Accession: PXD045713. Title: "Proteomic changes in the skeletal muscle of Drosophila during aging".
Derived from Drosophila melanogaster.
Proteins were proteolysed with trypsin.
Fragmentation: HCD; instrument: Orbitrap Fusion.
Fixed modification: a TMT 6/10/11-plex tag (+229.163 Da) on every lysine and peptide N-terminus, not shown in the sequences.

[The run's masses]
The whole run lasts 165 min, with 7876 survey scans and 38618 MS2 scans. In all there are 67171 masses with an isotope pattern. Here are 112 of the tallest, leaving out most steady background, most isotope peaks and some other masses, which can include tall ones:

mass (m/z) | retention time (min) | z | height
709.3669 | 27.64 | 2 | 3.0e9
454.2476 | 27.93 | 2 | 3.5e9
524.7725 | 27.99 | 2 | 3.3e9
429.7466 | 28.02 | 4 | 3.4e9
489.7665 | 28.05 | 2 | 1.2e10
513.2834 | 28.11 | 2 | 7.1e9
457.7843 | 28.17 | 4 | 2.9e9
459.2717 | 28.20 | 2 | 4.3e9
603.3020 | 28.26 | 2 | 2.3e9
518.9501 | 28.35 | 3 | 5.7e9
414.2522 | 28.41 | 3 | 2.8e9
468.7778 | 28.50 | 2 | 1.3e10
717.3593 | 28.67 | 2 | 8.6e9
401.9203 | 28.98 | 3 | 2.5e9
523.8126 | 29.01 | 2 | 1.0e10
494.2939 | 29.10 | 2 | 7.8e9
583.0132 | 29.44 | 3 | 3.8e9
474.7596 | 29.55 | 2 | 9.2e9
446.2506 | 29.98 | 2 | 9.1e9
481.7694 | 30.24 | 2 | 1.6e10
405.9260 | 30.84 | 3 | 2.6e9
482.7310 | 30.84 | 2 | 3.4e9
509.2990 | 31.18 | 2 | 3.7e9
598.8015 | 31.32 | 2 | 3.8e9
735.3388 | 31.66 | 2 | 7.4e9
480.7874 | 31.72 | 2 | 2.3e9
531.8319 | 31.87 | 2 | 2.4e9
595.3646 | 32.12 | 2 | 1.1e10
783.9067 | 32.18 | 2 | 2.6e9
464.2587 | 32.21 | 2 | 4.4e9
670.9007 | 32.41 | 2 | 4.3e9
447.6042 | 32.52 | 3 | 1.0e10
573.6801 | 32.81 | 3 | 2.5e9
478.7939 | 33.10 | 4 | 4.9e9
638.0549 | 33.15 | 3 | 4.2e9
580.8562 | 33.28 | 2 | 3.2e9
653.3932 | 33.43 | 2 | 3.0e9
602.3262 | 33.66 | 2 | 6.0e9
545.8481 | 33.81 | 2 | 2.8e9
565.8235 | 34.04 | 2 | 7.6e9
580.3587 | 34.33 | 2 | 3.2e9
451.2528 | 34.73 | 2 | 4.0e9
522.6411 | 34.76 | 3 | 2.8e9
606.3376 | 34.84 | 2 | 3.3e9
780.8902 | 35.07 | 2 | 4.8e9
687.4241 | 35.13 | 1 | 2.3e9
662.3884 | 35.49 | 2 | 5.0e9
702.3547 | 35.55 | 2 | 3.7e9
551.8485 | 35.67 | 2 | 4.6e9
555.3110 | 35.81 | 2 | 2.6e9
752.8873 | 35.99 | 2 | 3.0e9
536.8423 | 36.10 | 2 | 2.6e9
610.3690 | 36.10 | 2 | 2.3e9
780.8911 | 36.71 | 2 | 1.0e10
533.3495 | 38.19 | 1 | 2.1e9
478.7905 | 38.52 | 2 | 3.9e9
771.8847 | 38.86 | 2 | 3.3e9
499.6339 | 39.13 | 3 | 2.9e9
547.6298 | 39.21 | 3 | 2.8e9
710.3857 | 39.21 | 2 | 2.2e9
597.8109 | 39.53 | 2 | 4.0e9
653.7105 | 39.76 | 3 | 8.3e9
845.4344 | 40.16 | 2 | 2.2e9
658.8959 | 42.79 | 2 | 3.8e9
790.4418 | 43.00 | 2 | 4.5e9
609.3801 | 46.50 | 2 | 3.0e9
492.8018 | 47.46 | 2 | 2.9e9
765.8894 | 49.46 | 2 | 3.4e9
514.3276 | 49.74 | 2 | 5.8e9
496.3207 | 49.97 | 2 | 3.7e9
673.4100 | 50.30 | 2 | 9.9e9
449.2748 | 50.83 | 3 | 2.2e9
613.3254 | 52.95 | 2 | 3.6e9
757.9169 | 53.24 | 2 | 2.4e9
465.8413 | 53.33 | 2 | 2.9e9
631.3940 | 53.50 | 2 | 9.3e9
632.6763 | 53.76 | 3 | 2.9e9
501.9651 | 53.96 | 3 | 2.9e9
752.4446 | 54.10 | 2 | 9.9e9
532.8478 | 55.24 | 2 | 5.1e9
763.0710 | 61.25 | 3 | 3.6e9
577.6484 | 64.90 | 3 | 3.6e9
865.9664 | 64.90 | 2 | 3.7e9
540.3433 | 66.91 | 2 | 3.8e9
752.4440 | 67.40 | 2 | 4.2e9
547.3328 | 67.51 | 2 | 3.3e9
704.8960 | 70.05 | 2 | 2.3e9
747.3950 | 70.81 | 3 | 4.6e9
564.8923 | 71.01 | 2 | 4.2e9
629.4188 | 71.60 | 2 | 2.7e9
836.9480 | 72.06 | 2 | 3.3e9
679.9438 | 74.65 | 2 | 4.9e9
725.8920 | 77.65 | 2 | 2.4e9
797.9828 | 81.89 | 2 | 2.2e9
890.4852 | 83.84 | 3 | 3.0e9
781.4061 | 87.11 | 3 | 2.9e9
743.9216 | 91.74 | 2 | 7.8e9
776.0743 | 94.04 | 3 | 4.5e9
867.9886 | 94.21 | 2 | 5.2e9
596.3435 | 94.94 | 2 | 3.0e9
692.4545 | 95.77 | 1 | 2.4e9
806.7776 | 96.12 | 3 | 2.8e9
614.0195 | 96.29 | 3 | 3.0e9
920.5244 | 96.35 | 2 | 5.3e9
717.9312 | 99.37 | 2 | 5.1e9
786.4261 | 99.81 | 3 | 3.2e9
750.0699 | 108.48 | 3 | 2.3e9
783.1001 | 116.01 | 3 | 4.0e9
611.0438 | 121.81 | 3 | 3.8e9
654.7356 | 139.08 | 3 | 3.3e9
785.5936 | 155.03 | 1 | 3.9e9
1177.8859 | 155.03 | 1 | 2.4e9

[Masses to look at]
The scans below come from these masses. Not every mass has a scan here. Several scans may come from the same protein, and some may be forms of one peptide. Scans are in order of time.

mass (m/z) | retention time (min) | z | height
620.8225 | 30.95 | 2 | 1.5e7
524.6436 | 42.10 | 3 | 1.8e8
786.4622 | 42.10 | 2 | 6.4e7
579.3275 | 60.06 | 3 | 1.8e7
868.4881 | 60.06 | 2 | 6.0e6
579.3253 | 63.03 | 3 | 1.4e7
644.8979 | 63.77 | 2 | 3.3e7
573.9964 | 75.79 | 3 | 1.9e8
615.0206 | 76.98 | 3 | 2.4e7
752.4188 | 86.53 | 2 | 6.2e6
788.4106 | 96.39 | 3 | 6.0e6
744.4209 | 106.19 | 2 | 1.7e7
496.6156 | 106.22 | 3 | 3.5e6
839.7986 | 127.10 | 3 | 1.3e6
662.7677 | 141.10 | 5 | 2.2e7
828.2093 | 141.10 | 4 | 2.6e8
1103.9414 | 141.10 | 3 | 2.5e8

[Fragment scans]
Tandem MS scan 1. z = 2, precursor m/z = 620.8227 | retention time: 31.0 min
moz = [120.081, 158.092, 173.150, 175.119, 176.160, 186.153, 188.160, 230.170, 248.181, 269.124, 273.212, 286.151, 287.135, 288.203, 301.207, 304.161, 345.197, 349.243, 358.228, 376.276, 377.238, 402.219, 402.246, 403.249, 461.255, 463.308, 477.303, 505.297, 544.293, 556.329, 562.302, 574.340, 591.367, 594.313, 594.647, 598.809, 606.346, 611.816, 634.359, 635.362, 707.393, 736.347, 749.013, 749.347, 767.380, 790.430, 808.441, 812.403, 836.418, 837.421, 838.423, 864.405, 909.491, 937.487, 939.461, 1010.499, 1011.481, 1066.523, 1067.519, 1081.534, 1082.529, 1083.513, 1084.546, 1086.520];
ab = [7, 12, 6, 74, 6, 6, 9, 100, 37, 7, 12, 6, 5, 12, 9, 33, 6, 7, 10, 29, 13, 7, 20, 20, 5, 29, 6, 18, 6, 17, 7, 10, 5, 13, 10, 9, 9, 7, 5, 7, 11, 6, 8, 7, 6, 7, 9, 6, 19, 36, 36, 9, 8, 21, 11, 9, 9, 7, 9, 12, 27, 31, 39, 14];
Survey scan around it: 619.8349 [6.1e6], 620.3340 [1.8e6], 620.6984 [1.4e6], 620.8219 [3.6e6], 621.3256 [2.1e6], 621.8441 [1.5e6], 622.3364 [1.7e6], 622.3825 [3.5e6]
Fragment ions: F immonium 120.081, y1-NH3 158.092, y1 175.119, intact tag 230.170, y2-H2O 286.151, y2-NH3 287.135, y2 304.161, a1 349.243, b1 377.238, a2 477.303, b2 505.297, b3 606.346, parent-H2O++ 611.816, b4 707.393, y6 736.347, b5-H2O 790.430, b5 808.441, y7 864.405, a6 909.491, b6 937.487, b7 1066.523, b7 isotope 1067.519
Candidates:
* FQTTTEER | high
Protein: BcDNA.LD22910 (Usp1, Q8I077)

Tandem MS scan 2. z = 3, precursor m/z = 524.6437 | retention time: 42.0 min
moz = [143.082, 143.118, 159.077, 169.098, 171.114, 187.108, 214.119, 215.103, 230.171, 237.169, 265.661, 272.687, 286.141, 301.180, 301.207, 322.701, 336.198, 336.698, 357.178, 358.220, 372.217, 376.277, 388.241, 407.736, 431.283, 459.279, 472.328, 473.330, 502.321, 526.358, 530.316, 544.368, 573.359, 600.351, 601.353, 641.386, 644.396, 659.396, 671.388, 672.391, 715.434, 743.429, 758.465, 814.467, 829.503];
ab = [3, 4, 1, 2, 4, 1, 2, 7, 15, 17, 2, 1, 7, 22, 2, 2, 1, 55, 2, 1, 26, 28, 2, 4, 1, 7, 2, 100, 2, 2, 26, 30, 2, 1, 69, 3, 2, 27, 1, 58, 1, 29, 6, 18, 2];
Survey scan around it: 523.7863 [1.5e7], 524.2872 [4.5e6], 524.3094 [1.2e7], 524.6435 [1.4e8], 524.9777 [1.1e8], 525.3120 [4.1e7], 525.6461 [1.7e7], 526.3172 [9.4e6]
Fragment ions: int. AA 143.082, int. AV-CO 143.118, int. SA 159.077, int. AP 169.098, int. AV 171.114, int. VD-CO 187.108, int. AAA 214.119, int. VD 215.103, intact tag 230.171, y2++ 237.169, y3++ 272.687, int. AVD 286.141, b1 301.207, int. AAVD 357.178, y1 376.277, b2 388.241, a3 431.283, b3 459.279, y2 473.330, a4 502.321, y3-H2O 526.358, b4 530.316, y3 544.368, a5 573.359, b5 601.353, y4-H2O 641.386, a6 644.396, y4 659.396, b6 672.391, a7 715.434, b7 743.429, y5 758.465, b8 814.467, y6 829.503
Candidates:
* ASAAAAAAVDAPK | high
Protein: Eukaryotic translation initiation factor 3 subunit G-1 (eIF3g1, Q9W4X7)

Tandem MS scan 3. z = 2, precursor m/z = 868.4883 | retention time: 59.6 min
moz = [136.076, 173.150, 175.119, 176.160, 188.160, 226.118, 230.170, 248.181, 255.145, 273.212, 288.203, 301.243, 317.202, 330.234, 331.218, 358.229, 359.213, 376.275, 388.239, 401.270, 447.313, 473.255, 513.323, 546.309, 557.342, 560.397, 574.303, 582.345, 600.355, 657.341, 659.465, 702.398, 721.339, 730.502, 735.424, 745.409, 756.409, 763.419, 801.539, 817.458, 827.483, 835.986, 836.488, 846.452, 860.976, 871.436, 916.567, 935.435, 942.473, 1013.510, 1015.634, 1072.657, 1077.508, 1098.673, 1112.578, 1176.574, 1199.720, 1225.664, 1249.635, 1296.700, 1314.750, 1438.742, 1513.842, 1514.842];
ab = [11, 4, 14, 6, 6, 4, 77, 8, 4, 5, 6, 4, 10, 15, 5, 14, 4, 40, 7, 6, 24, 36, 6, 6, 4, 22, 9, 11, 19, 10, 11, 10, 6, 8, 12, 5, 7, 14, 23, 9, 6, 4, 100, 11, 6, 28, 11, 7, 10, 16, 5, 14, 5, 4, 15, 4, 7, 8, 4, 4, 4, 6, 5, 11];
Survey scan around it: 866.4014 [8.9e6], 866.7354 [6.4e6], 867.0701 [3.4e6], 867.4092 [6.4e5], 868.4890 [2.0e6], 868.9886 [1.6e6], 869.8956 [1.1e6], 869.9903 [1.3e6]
Fragment ions: intact tag 230.170, a1 330.234, b1 358.229, y1 376.275, y6++ 401.270, y2 447.313, b2 473.255, a3 546.309, y3 560.397, b3 574.303, b4-CH4SO 657.341, y4 659.465, b4 721.339, y5 730.502, b5-CH4SO 756.409, y6 801.539, parent-CH4SO++ 836.488, b6-CH4SO 871.436, y7 916.567, b6 935.435, b7-CH4SO 942.473, b8-CH4SO 1013.510, y8 1015.634, b8 1077.508, y9-CH4SO 1098.673, b9-CH4SO 1112.578, b9 1176.574, y10-CH4SO 1199.720, b10-CH4SO 1225.664, b11-CH4SO 1296.700, y11-CH4SO 1314.750
Candidates:
* QDTM(+15.99)VDAAVLAK | high
Protein: Isoform A of Arginine kinase 1 (Argk1, P48610-2) (or a close relative)

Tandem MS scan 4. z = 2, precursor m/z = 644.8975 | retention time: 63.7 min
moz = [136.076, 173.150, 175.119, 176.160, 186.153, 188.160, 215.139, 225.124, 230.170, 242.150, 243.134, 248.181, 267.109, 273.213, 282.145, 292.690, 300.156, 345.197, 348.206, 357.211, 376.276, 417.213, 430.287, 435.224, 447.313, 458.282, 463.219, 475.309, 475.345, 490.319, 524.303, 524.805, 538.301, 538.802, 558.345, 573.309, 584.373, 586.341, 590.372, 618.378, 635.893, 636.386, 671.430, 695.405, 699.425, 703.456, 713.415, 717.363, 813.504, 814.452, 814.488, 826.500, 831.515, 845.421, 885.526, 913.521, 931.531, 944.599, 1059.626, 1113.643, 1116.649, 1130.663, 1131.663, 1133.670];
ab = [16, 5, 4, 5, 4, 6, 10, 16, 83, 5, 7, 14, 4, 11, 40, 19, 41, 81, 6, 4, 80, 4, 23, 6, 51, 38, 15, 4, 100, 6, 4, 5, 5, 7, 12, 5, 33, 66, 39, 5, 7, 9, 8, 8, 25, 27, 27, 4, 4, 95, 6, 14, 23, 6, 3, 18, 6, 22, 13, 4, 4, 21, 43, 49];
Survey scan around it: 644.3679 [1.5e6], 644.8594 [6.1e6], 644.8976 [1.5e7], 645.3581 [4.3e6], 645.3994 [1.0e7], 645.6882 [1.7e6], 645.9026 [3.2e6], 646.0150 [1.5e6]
Fragment ions: intact tag 230.170, int. IQ 242.150, b1 345.197, y1 376.276, a2 430.287, b2 458.282, y2 475.345, a3 558.345, b3 586.341, y3 590.372, parent-H2O++ 635.893, parent-NH3++ 636.386, a4 671.430, b4 699.425, y4 703.456, y5-H2O 813.504, b5 814.452, y5-NH3 814.488, y5 831.515, a6 885.526, b6 913.521, y6 944.599
Candidates:
* DIQIDVK | high
Protein: Uninflatable, isoform C (uif, E1JHA6)

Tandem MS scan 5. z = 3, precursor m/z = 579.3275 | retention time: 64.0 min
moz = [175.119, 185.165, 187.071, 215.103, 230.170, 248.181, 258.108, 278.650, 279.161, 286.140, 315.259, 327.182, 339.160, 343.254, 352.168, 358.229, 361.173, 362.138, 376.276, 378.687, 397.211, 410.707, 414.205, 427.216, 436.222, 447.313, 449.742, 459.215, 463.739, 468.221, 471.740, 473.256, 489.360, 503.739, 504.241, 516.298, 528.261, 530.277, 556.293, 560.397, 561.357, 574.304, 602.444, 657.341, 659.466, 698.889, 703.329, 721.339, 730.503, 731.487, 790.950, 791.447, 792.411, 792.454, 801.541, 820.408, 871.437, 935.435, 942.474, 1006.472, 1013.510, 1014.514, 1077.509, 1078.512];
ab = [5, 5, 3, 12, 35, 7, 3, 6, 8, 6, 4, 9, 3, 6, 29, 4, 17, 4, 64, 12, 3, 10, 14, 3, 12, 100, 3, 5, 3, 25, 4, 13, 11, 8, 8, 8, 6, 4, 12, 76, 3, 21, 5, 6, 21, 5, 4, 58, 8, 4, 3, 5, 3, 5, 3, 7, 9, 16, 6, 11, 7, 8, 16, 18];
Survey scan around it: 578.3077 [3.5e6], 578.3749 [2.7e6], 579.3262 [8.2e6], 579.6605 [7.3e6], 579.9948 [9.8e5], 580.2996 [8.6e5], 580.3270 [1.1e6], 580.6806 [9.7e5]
The same neutral mass as scan 3, in a different charge state, but 4 min later. The peaks in common include that scan's b6, b8, y1, y2, y3, y4, y5 and y6.
Fragment ions: int. DA 187.071, int. VD 215.103, intact tag 230.170, int. DAA 258.108, int. VDA 286.140, b1 358.229, int. M(+15.99)VD 362.138, y1 376.276, y2 447.313, b2 473.256, b3-H2O 556.293, y3 560.397, b3 574.304, b4-CH4SO 657.341, y4 659.466, b4-H2O 703.329, b4 721.339, y5 730.503, a5 792.411, y6 801.541, b5 820.408, b6-CH4SO 871.437, b6 935.435, b7-CH4SO 942.474, b7 1006.472, b8-CH4SO 1013.510, b8-CH4SO isotope 1014.514, b8 1077.509, b8 isotope 1078.512
Candidates:
* QDTM(+15.99)VDAAVLAK | high
Protein: Isoform A of Arginine kinase 1 (Argk1, P48610-2) (or a close relative)

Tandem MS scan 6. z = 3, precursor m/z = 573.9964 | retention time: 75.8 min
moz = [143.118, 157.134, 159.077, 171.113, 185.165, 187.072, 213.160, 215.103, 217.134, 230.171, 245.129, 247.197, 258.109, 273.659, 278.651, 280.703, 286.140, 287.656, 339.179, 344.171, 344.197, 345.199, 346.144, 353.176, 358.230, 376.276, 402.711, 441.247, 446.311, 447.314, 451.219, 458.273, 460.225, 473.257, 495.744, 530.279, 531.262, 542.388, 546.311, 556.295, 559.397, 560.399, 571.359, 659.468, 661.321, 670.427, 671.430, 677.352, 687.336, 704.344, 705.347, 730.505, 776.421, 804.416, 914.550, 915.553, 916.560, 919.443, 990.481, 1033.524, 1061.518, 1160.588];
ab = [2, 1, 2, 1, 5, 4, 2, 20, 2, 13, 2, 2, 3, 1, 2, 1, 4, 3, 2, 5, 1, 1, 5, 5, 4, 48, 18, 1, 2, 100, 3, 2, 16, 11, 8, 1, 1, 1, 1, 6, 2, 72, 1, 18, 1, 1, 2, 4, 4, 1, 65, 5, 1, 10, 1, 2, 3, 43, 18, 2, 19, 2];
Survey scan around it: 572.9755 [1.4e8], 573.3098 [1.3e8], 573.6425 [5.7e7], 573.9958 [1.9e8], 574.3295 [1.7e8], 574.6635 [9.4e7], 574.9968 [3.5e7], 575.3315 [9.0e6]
Compared with scan 5, the neutral mass is about 15.99 Da lighter. Recurring here: scan 5's b1, b2, y1, y2, y3, y4 and y5. Moved by the same mass: that scan's b4 to 705.347, b5 to 804.416, b6 to 919.443, b7 to 990.481, b8 to 1061.518.
Fragment ions: int. AV-CO 143.118, int. DA-CO 159.077, int. AV 171.113, int. VL-CO 185.165, int. DA 187.072, int. VL 213.160, int. VD 215.103, intact tag 230.171, int. DAA 258.109, y3++ 280.703, int. VDA 286.140, int. MVD 346.144, b1 358.230, y1 376.276, y2 447.314, b2 473.257, y3-H2O 542.388, a3 546.311, b3-H2O 556.295, y3 560.399, y4 659.468, a4 677.352, b4-H2O 687.336, b4 705.347, y5 730.505, a5 776.421, b5 804.416, b6 919.443, b7 990.481, a8 1033.524, b8 1061.518, b9 1160.588
Candidates:
* QDTMVDAAVLAK | high
Protein: Isoform A of Arginine kinase 1 (Argk1, P48610-2) (or a close relative)

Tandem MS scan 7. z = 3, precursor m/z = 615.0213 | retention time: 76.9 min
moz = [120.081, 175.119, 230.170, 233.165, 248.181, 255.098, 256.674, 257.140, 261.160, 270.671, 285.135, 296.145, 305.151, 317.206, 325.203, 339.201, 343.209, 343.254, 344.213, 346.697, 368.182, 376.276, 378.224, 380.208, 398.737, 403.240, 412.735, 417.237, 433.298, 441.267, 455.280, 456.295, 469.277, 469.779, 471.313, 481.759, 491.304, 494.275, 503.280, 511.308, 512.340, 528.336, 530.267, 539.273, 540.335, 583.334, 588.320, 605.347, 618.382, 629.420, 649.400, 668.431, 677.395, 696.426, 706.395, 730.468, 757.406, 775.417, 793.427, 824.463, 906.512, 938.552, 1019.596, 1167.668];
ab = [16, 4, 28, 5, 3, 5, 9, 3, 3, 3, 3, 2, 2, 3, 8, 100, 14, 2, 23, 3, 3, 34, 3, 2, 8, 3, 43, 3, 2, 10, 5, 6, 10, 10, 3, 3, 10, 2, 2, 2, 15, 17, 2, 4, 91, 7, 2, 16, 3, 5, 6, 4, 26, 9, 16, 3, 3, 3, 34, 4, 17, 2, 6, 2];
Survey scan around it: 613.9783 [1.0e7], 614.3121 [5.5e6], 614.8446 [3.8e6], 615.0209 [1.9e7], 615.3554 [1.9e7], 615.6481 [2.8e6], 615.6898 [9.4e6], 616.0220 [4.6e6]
Fragment ions: F immonium 120.081, intact tag 230.170, int. FL-CO 233.165, int. HF-CO 257.140, int. FL 261.160, int. HF 285.135, b4++ 339.201, b1 344.213, y1 376.276, b5++ 412.735, b2 441.267, b6++ 469.277, b6++ isotope 469.779, y2 491.304, a3 512.340, b3 540.335, y3-NH3 588.320, y3 605.347, a4 649.400, b4 677.395, y4 706.395, y5-H2O 775.417, y5 793.427, b5 824.463, y6 906.512, y7 1019.596
Candidates:
* NPVHFLLSTNDK | high
Protein: Protein phosphatase PP2A 55 kDa regulatory subunit (tws, P36872)

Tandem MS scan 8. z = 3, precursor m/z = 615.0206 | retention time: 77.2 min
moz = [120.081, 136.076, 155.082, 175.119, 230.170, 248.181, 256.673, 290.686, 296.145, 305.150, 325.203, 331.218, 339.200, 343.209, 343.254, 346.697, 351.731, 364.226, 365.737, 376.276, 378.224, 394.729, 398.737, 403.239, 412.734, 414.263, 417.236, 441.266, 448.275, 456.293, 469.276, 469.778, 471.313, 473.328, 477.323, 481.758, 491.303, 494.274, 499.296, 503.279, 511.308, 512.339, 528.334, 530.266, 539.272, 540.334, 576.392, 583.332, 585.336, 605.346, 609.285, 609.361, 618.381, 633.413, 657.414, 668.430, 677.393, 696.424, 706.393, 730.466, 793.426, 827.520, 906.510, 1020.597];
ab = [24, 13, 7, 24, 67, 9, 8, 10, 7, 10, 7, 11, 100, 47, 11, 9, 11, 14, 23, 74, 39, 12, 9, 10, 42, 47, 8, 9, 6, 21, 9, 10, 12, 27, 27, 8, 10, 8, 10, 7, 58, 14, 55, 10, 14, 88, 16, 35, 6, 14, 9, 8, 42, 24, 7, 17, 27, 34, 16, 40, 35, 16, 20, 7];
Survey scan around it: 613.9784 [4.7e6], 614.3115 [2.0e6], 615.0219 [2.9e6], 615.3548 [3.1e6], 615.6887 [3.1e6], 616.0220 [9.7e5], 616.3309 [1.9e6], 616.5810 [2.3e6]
Same precursor as scan 7 and at about the same time. Shared peaks include scan 7's b5++, b6++, y1, y2, y3, y4, y5 and y6.
Fragment ions: F immonium 120.081, intact tag 230.170, b4++ 339.200, y1 376.276, b5++ 412.734, b2 441.266, b6++ 469.276, b6++ isotope 469.778, y2 491.303, a3 512.339, b3 540.334, y3 605.346, b4 677.393, y4 706.393, y5 793.426, y6 906.510
Candidates:
* NPVHFLLSTNDK | high
Protein: Protein phosphatase PP2A 55 kDa regulatory subunit (tws, P36872)

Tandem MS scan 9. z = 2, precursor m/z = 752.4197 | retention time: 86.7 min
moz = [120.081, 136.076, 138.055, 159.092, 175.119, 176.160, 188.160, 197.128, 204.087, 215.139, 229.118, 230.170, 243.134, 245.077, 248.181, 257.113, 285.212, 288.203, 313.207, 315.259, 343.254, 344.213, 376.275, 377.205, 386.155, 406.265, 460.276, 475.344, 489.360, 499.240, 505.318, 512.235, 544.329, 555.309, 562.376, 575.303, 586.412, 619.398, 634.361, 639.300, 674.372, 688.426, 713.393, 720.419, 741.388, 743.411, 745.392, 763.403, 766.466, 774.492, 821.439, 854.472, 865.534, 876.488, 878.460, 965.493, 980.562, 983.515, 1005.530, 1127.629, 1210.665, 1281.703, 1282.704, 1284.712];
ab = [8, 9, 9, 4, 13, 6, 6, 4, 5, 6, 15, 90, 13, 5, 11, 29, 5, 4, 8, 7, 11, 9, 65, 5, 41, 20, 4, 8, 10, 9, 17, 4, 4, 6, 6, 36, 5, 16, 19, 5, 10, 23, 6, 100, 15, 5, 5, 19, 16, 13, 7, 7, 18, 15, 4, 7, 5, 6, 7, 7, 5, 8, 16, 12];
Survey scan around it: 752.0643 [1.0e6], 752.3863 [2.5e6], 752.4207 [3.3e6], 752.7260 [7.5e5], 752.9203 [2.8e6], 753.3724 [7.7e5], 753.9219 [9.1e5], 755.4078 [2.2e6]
Fragment ions: F immonium 120.081, intact tag 230.170, y1 376.275, b1 377.205, b2-CH4SO 460.276, y2 475.344, y8-H2O++ 555.309, y3 562.376, b3-CH4SO 575.303, y4 619.398, b3 639.300, b4-CH4SO 674.372, parent-CH4SO++ 720.419, parent-H2O++ 743.411, y5 766.466, b5-CH4SO 821.439, y6 865.534, b6-CH4SO 878.460, b7-CH4SO 965.493, y7 980.562, y8 1127.629
Candidates:
* M(+15.99)FDVFGSVK | high
Protein: Innexin inx2 (Inx2, Q9V427)

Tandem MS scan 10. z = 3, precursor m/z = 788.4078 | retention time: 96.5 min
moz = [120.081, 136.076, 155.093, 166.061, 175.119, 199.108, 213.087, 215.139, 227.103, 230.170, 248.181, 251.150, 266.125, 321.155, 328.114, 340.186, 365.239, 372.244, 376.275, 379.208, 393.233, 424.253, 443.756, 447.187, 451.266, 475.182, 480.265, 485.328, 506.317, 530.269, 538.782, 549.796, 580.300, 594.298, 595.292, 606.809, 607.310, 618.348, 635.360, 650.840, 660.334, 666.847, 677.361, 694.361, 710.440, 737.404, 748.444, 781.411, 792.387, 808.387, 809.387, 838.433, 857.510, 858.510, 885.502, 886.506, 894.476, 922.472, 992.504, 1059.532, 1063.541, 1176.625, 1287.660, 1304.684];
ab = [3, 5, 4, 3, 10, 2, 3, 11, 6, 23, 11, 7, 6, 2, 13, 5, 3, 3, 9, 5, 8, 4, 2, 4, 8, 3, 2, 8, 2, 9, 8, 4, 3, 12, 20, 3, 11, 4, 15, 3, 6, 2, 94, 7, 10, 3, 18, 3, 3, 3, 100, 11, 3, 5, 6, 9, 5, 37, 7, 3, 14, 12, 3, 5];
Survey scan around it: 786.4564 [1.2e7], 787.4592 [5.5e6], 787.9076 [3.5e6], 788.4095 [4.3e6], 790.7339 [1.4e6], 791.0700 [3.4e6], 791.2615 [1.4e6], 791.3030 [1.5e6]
Fragment ions: Y immonium 136.076, y1 175.119, int. PE-CO 199.108, int. DP 213.087, int. PE 227.103, intact tag 230.170, int. IH 251.150, int. HQ 266.125, y2-NH3 321.155, int. PEL 340.186, a1 365.239, int. IHQ 379.208, b1 393.233, y3 451.266, b2 480.265, b7++ 530.269, b8++ 594.298, b3 595.292, b9++ 650.840, y5-NH3 660.334, y5 677.361, b4 694.361, y6 792.387, b5 809.387, a6 894.476, b6 922.472, y8 992.504, b7 1059.532, y9 1063.541, y10 1176.625, y11-NH3 1287.660, y11 1304.684
Candidates:
* YSDVDIHQLASLDPELYR | high
Protein: Ubiquitin-protein ligase E3C (Dmel\CG3356, Q9W196)

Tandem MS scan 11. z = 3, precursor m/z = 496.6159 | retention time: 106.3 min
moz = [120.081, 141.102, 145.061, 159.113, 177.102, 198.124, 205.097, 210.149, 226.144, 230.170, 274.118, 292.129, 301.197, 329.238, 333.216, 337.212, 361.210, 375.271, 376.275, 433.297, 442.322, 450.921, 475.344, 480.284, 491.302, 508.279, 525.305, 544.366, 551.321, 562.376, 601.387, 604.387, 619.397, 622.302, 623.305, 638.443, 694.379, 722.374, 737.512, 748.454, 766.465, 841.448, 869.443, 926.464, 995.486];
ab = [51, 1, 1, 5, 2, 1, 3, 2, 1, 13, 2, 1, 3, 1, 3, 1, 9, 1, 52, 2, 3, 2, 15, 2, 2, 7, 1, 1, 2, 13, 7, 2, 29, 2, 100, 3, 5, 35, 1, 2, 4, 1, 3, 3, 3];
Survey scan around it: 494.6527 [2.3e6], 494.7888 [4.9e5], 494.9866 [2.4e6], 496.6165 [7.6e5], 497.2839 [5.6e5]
Against scan 9, the neutral mass is about 16.00 Da lighter. Shared peaks include scan 9's y1, y2, y3, y4 and y5. Shifted by that mass: that scan's b1 to 361.210, b3 to 623.305.
Fragment ions: F immonium 120.081, int. GS 145.061, int. FG-CO 177.102, int. FG 205.097, intact tag 230.170, int. FGS-H2O 274.118, int. FGS 292.129, y4-H2O++ 301.197, a1 333.216, b1 361.210, y1 376.275, y2 475.344, a2 480.284, b2 508.279, y3-H2O 544.366, y3 562.376, y4-H2O 601.387, y4 619.397, b3 623.305, a4 694.379, b4 722.374, y5-H2O 748.454, y5 766.465, a5 841.448, b5 869.443, b6 926.464, b7-H2O 995.486
Candidates:
* MFDVFGSVK | high
Protein: Innexin inx2 (Inx2, Q9V427)

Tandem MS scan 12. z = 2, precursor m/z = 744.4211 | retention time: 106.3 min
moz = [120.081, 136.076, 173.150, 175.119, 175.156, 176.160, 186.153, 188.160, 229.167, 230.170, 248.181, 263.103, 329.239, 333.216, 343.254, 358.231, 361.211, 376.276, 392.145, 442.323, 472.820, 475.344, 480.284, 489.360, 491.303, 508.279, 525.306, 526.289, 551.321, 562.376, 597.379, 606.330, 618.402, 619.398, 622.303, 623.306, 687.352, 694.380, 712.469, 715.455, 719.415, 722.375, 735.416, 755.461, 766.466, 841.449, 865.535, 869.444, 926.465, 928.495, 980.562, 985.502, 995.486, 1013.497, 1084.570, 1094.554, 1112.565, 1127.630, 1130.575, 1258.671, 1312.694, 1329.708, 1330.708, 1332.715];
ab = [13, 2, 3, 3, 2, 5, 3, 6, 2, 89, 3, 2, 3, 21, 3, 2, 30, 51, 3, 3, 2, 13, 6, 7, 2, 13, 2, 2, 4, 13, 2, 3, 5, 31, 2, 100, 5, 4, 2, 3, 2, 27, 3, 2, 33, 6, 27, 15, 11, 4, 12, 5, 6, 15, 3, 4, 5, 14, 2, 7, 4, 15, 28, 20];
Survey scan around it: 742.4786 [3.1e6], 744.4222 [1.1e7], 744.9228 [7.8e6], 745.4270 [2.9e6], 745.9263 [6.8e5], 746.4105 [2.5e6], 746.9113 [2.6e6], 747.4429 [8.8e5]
Same neutral mass as scan 11, at another charge and at about the same time. The peaks in common include that scan's b4, b5, b6, y1, y2, y3, y4 and y5.
Fragment ions: F immonium 120.081, intact tag 230.170, int. FD 263.103, a1 333.216, b1 361.211, y1 376.276, y2 475.344, a2 480.284, b2 508.279, y3 562.376, y4 619.398, b3 623.306, a4 694.380, b4 722.375, parent-H2O++ 735.416, y5 766.466, a5 841.449, y6 865.535, b5 869.444, b6 926.465, y7 980.562, a7 985.502, b7-H2O 995.486, b7 1013.497, a8 1084.570, b8-H2O 1094.554, b8 1112.565, y8 1127.630
Candidates:
* MFDVFGSVK | high
Protein: Innexin inx2 (Inx2, Q9V427)

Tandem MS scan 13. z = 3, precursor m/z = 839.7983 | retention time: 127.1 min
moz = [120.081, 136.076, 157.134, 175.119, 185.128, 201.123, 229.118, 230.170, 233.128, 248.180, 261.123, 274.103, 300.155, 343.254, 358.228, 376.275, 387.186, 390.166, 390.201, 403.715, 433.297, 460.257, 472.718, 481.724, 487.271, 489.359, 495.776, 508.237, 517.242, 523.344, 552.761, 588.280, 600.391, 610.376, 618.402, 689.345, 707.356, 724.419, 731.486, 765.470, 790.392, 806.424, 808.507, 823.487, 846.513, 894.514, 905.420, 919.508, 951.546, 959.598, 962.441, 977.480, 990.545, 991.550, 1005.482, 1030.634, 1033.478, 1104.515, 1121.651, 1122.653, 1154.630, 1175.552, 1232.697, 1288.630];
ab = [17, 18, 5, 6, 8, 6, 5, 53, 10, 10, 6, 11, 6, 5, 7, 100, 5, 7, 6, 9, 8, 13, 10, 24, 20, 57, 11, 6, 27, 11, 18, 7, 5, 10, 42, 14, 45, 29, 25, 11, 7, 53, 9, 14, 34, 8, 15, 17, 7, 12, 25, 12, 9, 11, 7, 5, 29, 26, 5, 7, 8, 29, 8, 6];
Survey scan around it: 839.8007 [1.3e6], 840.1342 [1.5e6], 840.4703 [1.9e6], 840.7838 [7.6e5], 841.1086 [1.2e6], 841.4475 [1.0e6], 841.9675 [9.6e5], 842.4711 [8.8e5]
Fragment ions: F immonium 120.081, intact tag 230.170, y1 376.275, y2 523.344, y3 610.376, b4-H2O 689.345, b4 707.356, y4 724.419, b5 806.424, y5 823.487, b6 919.508, y6 951.546, b7 990.545, b7 isotope 991.550, y8 1121.651, y8 isotope 1122.653
Candidates:
* FTNDVIASTAFGLQVNSFK | high
Protein: Probable cytochrome P450 9f2 (Cyp9f2, Q9VG82)

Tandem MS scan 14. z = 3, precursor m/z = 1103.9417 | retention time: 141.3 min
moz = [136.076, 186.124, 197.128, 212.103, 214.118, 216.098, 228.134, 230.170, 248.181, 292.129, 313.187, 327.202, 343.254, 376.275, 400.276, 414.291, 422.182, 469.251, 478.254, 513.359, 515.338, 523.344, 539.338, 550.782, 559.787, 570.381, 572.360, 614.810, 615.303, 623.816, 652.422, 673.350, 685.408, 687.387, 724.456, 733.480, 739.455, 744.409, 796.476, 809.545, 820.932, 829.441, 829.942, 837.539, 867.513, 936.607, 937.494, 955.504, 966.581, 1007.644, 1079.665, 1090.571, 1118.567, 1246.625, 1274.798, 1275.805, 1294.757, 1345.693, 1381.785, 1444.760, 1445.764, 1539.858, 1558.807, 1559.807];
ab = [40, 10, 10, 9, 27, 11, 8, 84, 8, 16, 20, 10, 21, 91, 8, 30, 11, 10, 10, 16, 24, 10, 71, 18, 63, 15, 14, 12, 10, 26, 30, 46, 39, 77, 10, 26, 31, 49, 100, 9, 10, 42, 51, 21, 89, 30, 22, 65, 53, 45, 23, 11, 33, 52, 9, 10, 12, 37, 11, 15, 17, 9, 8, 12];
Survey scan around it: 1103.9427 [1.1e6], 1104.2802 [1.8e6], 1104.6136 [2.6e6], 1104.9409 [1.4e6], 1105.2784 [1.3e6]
Fragment ions: Y immonium 136.076, int. VN-CO 186.124, int. PN 212.103, int. VN 214.118, int. SQ 216.098, int. QV 228.134, intact tag 230.170, int. YQ 292.129, int. VVN 313.187, int. QVV 327.202, b1 343.254, y1 376.275, b2 414.291, b3 515.338, y2 539.338, b4 572.360, y3 652.422, b5 687.387, y4 739.455, b6 744.409, y5 796.476, y6 867.513, b8-H2O 937.494, b8 955.504, y7 966.581, y8 1079.665, a9 1090.571, b9 1118.567, b10 1246.625, y10 1294.757, b11 1345.693, y11 1381.785, b12 1444.760, b12 isotope 1445.764, y13 1539.858, b13 1558.807, b13 isotope 1559.807
Candidates:
* LATGDGPNYQVVNVISASSQLVAGSLYK | high
Protein: GEO08217p1 (Dmel\CG31313, Q8SZN1)

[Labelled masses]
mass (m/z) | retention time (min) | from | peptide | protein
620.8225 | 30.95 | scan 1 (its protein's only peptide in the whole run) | FQTTTEER | Usp1 (rests on one peptide)
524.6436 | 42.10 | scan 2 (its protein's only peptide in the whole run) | ASAAAAAAVDAPK | eIF3g1 (rests on one peptide)
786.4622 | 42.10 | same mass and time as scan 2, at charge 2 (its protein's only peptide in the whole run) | ASAAAAAAVDAPK | eIF3g1 (rests on one peptide)
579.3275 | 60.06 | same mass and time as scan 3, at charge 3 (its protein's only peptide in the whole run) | QDTM(+15.99)VDAAVLAK | Argk1 (or a close relative) (rests on one peptide)
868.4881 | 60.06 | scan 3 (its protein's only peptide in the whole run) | QDTM(+15.99)VDAAVLAK | Argk1 (or a close relative) (rests on one peptide)
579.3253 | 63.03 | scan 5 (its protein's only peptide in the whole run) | QDTM(+15.99)VDAAVLAK | Argk1 (or a close relative) (rests on one peptide)
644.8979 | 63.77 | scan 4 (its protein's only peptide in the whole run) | DIQIDVK | uif (rests on one peptide)
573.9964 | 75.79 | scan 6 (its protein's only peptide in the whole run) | QDTMVDAAVLAK | Argk1 (or a close relative) (rests on one peptide)
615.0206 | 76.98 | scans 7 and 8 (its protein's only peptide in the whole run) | NPVHFLLSTNDK | tws (rests on one peptide)
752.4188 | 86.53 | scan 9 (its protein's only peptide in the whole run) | M(+15.99)FDVFGSVK | Inx2 (rests on one peptide)
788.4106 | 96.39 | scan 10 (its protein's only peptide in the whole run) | YSDVDIHQLASLDPELYR | Ubiquitin-protein ligase E3C (Q9W196) (rests on one peptide)
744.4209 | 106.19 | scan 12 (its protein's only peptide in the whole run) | MFDVFGSVK | Inx2 (rests on one peptide)
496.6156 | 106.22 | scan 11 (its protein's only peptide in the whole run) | MFDVFGSVK | Inx2 (rests on one peptide)
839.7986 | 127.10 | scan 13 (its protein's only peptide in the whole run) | FTNDVIASTAFGLQVNSFK | Cyp9f2 (rests on one peptide)
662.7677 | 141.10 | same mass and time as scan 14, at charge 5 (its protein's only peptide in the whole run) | LATGDGPNYQVVNVISASSQLVAGSLYK | GEO08217p1 (Q8SZN1) (rests on one peptide)
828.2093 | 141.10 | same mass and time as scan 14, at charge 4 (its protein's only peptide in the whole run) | LATGDGPNYQVVNVISASSQLVAGSLYK | GEO08217p1 (Q8SZN1) (rests on one peptide)
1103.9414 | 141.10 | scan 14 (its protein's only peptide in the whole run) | LATGDGPNYQVVNVISASSQLVAGSLYK | GEO08217p1 (Q8SZN1) (rests on one peptide)